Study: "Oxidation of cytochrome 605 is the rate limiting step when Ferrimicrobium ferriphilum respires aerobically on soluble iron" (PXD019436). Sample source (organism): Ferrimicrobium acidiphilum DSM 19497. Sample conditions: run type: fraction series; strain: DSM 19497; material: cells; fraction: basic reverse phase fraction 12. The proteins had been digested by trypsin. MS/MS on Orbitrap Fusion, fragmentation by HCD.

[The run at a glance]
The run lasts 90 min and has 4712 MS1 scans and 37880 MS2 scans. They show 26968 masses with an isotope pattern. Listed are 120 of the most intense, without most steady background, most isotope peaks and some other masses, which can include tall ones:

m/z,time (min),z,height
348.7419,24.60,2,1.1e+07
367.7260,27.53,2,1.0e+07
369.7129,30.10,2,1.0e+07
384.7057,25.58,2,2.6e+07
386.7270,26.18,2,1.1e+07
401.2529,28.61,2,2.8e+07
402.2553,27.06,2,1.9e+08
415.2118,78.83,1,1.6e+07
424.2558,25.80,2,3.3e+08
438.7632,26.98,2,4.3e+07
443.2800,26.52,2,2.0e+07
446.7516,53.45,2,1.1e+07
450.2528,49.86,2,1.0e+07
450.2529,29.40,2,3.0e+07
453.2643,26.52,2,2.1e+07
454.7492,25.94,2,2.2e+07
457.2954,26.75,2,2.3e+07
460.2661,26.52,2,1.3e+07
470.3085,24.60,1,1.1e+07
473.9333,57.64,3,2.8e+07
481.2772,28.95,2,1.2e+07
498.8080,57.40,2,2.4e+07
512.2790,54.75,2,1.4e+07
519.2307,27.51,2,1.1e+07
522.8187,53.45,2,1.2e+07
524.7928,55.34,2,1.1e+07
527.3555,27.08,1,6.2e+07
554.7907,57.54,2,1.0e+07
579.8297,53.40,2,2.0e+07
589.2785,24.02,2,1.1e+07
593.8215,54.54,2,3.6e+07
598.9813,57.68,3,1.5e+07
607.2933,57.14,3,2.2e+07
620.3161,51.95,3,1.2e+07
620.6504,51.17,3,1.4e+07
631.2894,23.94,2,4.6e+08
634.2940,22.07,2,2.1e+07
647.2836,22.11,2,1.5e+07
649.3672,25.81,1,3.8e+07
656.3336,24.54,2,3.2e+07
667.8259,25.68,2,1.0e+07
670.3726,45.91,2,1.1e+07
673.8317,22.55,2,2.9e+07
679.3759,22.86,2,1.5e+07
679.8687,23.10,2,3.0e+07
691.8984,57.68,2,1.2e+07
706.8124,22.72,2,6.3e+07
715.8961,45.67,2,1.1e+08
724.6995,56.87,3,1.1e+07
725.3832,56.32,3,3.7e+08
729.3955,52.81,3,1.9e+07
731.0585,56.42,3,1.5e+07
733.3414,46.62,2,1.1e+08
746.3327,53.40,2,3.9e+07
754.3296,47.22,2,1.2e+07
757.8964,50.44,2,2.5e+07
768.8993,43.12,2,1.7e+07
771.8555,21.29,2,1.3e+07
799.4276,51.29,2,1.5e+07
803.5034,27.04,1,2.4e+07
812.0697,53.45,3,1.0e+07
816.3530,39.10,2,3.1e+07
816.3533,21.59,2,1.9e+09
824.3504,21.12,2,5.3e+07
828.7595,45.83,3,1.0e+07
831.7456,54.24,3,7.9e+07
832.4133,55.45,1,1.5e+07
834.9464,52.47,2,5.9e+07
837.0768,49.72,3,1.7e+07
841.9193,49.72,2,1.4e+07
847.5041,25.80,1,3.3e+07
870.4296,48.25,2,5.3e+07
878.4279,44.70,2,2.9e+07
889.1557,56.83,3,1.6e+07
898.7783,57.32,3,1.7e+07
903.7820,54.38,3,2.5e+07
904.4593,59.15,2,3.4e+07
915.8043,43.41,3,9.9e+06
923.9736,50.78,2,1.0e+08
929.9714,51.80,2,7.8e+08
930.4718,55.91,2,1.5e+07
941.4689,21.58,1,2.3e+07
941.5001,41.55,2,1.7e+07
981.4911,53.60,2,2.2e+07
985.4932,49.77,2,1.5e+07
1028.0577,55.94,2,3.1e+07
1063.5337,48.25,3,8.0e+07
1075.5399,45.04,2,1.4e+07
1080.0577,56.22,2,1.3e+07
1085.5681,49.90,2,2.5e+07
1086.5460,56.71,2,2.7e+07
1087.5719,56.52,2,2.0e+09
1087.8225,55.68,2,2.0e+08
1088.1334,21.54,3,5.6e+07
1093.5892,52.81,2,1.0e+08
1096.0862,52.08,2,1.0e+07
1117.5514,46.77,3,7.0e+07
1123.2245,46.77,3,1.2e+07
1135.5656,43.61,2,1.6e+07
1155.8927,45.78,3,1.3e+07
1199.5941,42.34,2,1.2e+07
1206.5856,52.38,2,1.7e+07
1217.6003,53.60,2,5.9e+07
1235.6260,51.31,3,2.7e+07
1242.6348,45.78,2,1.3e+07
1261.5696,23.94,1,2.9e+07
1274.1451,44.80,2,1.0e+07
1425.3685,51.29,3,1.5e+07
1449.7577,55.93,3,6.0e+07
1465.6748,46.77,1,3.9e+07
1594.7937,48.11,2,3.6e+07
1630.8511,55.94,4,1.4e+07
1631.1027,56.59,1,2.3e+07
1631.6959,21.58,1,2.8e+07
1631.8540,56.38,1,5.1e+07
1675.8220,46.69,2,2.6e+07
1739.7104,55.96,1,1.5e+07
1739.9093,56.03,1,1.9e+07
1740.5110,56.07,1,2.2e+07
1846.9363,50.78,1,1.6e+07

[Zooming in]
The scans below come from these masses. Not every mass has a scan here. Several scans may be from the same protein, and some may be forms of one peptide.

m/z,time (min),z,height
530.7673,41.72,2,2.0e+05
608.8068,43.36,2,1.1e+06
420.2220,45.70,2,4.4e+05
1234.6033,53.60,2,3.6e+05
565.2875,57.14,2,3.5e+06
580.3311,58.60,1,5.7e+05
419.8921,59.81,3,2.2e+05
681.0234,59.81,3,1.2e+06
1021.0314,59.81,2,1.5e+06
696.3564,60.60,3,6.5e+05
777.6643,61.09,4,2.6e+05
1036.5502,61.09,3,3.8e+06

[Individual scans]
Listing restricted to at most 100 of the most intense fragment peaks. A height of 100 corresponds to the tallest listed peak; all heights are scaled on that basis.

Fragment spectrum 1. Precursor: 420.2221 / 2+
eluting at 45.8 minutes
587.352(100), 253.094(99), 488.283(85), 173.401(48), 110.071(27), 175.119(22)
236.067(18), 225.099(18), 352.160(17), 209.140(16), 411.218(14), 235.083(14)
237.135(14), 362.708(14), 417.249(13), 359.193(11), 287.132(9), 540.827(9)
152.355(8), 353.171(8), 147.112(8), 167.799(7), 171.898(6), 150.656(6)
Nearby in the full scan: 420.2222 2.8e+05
Assigned peaks:
y1 +R: 175.119
y3 +IE: 417.249
y4 +A: 488.283
y5 +V: 587.352
y6++ +H: 362.708
b2 +DH: 253.094
b3 +V: 352.160
y2-NH3: 287.132
b2-H2O: 235.083
a2: 225.099
precursor-H2O++: 411.218
internal-HV-CO: 209.140
internal-HV: 237.135
Imm-H: 110.071
First choice: DHVAIER (99%)

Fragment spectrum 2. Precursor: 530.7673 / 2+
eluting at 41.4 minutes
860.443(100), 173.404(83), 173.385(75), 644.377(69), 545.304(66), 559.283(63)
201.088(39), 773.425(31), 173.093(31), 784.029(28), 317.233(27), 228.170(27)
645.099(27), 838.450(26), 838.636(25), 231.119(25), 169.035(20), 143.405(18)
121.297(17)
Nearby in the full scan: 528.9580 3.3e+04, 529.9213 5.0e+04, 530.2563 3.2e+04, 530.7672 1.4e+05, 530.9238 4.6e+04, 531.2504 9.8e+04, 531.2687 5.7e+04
Assigned peaks:
y5: 545.304
y6 +V: 644.377
y7 +E: 773.425
y8 +S: 860.443
b2 +AE: 201.088
a2: 173.093
First choice: AESEVAALDR (90%)

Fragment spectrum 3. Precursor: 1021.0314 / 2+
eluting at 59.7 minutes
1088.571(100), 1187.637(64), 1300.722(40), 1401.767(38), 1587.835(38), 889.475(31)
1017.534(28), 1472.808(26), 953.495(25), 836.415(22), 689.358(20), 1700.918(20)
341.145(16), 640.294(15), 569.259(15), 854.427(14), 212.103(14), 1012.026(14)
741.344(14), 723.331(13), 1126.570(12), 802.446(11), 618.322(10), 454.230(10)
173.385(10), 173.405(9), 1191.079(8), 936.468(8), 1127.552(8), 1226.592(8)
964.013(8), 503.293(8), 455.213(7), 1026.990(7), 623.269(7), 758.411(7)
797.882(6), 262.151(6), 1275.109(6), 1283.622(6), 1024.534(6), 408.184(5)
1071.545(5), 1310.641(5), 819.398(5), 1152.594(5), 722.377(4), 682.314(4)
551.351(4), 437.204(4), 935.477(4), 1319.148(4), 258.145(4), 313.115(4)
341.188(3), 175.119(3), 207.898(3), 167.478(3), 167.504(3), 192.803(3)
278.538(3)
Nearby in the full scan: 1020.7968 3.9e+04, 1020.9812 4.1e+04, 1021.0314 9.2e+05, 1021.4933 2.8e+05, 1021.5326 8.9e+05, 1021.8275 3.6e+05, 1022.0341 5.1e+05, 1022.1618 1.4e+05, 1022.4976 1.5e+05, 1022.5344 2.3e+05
Assigned peaks:
y1 +R: 175.119
y2 +S: 262.151
y4 +QI: 503.293
y5 +D: 618.322
y6 +A: 689.358
y7 +I: 802.446
y8 +S: 889.475
y9 +Q: 1017.534
y10 +A: 1088.571
y11 +V: 1187.637
y12 +L: 1300.722
y13 +T: 1401.767
y14 +A: 1472.808
y15 +D: 1587.835
y16 +L: 1700.918
y18++ +PE: 964.013
b2 +NP: 212.103
b3 +E: 341.145
b4 +L: 454.230
b5 +D: 569.259
b6 +A: 640.294
b7 +T: 741.344
b8 +L: 854.427
b9 +V: 953.495
b10 +A: 1024.534
b11 +Q: 1152.594
y10-NH3: 1071.545
b4-NH3: 437.204
b6-NH3: 623.269
b7-H2O: 723.331
b8-H2O: 836.415
b9-H2O: 935.477
b9-NH3: 936.468
precursor-H2O++: 1012.026
internal-PELD: 455.213
First choice: NPELDATLVAQSIADQISR (99%)

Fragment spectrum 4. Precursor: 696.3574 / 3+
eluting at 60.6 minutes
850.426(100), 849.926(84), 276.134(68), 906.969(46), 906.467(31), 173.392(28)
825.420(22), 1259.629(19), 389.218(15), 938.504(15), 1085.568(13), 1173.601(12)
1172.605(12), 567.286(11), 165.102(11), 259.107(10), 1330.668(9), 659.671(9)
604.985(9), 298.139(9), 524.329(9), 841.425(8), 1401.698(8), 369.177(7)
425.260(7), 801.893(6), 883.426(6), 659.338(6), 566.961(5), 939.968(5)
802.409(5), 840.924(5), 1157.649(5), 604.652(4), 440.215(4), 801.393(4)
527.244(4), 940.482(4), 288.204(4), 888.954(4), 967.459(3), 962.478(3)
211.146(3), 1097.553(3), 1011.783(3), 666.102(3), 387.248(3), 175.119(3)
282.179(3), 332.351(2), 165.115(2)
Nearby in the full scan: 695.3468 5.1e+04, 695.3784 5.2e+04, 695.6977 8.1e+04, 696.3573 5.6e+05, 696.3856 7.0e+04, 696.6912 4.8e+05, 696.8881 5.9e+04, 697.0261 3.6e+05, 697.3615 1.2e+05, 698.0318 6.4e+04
Assigned peaks:
y1 +R: 175.119
y2 +L: 288.204
y3 +H: 425.260
y4 +V: 524.329
y7 +EGD: 825.420
y8 +L: 938.504
y9 +F: 1085.568
y10 +S: 1172.605
y11 +S: 1259.629
y12 +A: 1330.668
y13 +A: 1401.698
y15++ +AE: 801.393
y16++ +P: 849.926
y17++ +L: 906.467
b2 +FQ: 276.134
b3 +L: 389.218
y16-H2O++: 840.924
b2-NH3: 259.107
internal-LPA: 282.179
internal-PAE: 298.139
internal-PAEA: 369.177
internal-PAEAA: 440.215
internal-PAEAAS: 527.244
y15++ isotope: 801.893
y16-H2O++ isotope: 841.425
y16++ isotope: 850.426
y17++ isotope: 906.969
y10 isotope: 1173.601
First choice: FQLPAEAASSFLEGDVHLR (99%)

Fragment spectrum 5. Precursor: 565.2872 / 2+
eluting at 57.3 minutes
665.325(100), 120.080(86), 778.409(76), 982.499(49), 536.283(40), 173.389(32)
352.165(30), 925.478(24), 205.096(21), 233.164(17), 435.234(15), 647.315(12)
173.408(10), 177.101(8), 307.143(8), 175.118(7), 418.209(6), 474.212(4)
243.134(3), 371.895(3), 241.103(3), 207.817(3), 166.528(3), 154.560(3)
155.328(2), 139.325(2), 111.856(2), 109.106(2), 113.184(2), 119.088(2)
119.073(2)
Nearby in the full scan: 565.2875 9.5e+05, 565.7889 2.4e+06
Assigned peaks:
y1 +R: 175.118
y3 +PY: 435.234
y4 +T: 536.283
y5 +E: 665.325
y6 +I: 778.409
y7 +F: 925.478
y8 +G: 982.499
b2 +FG: 205.096
b3 +F: 352.165
y3-NH3: 418.209
y5-H2O: 647.315
a2: 177.101
internal-IE: 243.134
Imm-F: 120.080
First choice: FGFIETPYR (99%)

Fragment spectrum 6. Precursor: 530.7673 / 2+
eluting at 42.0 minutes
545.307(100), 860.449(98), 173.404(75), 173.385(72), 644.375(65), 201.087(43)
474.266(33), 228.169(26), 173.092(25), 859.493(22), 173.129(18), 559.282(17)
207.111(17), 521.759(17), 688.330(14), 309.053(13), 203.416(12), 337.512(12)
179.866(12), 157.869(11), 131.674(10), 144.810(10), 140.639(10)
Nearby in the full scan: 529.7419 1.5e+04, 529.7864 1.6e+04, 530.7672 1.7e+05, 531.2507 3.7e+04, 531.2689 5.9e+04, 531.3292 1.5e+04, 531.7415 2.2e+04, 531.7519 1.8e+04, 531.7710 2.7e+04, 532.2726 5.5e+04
Same precursor as scan 2. The peaks in common include scan 2's b2, y5, y6 and y8.
Assigned peaks:
y4: 474.266
y5 +A: 545.307
y6 +V: 644.375
y8 +SE: 860.449
b2 +AE: 201.087
a2: 173.092
precursor-H2O++: 521.759
First choice: AESEVAALDR (90%)

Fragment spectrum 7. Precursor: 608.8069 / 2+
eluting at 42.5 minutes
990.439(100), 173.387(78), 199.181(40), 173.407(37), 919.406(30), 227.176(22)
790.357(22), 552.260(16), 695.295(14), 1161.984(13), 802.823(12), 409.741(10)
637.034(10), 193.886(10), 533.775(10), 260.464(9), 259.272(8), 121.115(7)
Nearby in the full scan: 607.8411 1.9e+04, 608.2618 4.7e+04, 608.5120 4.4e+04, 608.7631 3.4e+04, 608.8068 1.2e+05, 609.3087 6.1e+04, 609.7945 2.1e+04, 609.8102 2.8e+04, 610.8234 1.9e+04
Assigned peaks:
y6: 790.357
y7 +E: 919.406
y8 +A: 990.439
y9++ +L: 552.260
b2 +LL: 227.176
a2: 199.181
First choice: LLAEEEDIER (90%)

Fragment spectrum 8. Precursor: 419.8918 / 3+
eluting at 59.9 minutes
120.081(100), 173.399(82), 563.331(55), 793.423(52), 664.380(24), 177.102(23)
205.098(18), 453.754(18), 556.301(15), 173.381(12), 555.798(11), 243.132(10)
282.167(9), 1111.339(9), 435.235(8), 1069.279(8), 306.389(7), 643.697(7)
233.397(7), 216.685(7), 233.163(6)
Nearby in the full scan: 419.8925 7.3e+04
Relative to scan 5, this peptide measures about 128.09 Da heavier. Shared peaks include that scan's b2. Shifted by that mass: scan 5's y3 to 563.331 (y4 here), y4 to 664.380 (y5 here), y5 to 793.423 (y6 here).
Assigned peaks:
y4: 563.331
y4++: 282.167
y5 +T: 664.380
y6 +E: 793.423
y7++ +I: 453.754
y9++ +GF: 555.798
b2 +FG: 205.098
a2: 177.102
internal-IE: 243.132
Imm-F: 120.081
First choice: FGFIETPYRK (99%)

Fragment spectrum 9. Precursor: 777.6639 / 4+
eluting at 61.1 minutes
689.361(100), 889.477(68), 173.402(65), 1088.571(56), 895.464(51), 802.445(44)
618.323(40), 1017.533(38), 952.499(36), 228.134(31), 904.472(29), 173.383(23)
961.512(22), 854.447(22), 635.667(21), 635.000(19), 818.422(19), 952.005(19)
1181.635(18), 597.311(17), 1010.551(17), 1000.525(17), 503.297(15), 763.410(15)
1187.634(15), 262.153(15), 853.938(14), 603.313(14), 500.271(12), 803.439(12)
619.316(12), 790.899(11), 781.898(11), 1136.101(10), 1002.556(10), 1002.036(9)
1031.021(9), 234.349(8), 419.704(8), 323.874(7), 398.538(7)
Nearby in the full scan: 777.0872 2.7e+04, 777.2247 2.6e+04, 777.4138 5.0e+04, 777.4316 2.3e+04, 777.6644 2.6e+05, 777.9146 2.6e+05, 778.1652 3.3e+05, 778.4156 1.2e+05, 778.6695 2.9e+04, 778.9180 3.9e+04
Against scan 3, the neutral mass is about 1066.58 Da heavier. Recurring here: scan 3's y4, y5, y6, y7, y8, y9, y10 and y11.
Assigned peaks:
y2 +SR: 262.153
y4 +QI: 503.297
y5 +D: 618.323
y6 +A: 689.361
y7 +I: 802.445
y8 +S: 889.477
y9 +Q: 1017.533
y10 +A: 1088.571
y11 +V: 1187.634
b2 +VQ: 228.134
b10: 1181.635
b14++: 818.422
b15++ +A: 853.938
b16++ +T: 904.472
b18++ +LV: 1010.551
y9-NH3: 1000.525
y9-H2O++: 500.271
b16-H2O++: 895.464
b17-H2O++: 952.005
b17-NH3++: 952.499
b18-NH3++: 1002.036
b15++ isotope: 854.447
First choice: VQLNVEEVRNPELDATLVAQSIADQISR (99%)

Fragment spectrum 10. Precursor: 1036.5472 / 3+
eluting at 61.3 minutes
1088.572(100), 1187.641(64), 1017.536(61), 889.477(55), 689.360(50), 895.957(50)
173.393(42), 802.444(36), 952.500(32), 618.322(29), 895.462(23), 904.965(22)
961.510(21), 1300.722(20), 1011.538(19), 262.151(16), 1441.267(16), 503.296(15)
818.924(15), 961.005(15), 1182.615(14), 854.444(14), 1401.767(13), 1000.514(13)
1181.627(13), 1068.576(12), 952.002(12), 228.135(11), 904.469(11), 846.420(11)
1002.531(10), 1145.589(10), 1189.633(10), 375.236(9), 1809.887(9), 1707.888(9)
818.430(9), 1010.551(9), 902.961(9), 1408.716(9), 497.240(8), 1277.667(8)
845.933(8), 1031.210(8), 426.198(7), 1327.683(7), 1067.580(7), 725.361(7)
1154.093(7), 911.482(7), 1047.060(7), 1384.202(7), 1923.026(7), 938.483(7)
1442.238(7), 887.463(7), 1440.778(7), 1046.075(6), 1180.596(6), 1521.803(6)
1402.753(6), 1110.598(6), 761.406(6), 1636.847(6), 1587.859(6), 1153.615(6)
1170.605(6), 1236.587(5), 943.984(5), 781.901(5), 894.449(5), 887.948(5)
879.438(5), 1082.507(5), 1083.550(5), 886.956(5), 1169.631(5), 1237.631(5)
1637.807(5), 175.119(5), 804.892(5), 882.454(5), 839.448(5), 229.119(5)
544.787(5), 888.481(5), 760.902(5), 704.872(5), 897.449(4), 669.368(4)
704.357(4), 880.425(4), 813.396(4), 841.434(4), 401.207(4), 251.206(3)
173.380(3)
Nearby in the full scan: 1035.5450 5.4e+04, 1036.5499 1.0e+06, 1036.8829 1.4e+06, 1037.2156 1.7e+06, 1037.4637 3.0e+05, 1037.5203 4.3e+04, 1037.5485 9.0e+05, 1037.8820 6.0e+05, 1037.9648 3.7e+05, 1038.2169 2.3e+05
Same neutral mass as scan 9, in a different charge state and at about the same time. Recurring here: that scan's y4, y5, y6, y7, y8, y9, y10 and y11.
Assigned peaks:
y1 +R: 175.119
y2 +S: 262.151
y3 +I: 375.236
y4 +Q: 503.296
y5 +D: 618.322
y6 +A: 689.360
y7 +I: 802.444
y8 +S: 889.477
y9 +Q: 1017.536
y10 +A: 1088.572
y10++: 544.787
y11 +V: 1187.641
y12 +L: 1300.722
y13 +T: 1401.767
y15 +DA: 1587.859
y23++: 1277.667
y25++ +NV: 1384.202
y26++ +L: 1440.778
b2 +VQ: 228.135
b8: 911.482
b9 +R: 1067.580
b10 +N: 1181.627
b12++ +PE: 704.357
b13++ +L: 760.902
b14++ +D: 818.430
b16++ +AT: 904.469
b17++ +L: 961.005
b18++ +V: 1010.551
b19++ +A: 1046.075
b21++ +QS: 1153.615
y9-NH3: 1000.514
y11-H2O: 1169.631
y11-NH3: 1170.605
b8-NH3: 894.449
b16-H2O++: 895.462
b16-NH3++: 895.957
b17-H2O++: 952.002
b17-NH3++: 952.500
internal-VE: 229.119
internal-LDAT: 401.207
b13++ isotope: 761.406
b14++ isotope: 818.924
b16++ isotope: 904.965
b17++ isotope: 961.510
First choice: VQLNVEEVRNPELDATLVAQSIADQISR (99%)

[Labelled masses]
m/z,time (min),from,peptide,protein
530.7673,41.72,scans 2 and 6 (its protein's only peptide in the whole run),AESEVAALDR,nusA (rests on one peptide)
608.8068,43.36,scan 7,LLAEEEDIER,rpsC
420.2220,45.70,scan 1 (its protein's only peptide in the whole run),DHVAIER,Thiol:disulfide interchange protein (A0A0D8FYB0) (rests on one peptide)
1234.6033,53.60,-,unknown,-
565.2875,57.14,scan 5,FGFIETPYR,rpoB
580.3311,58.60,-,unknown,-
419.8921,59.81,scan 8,FGFIETPYRK,rpoB
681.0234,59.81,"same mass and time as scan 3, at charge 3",NPELDATLVAQSIADQISR,rpsC
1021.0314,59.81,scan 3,NPELDATLVAQSIADQISR,rpsC
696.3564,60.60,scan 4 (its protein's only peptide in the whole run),FQLPAEAASSFLEGDVHLR,DUF3501 family protein (A0A0D8FU05) (rests on one peptide)
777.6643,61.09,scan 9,VQLNVEEVRNPELDATLVAQSIADQISR,rpsC
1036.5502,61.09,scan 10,VQLNVEEVRNPELDATLVAQSIADQISR,rpsC

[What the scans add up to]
- Scans 3, 7, 9 and 10: 3 peptides of Small ribosomal subunit protein uS3 (rpsC, A0A0D8FWT4). These scans cover residues 99-126 and 268-277 of its 294 residues.
- Scans 5 and 8: 2 peptides of DNA-directed RNA polymerase subunit beta (rpoB, A0A0D8FWV3). These scans cover residues 474-483 of its 1183 residues.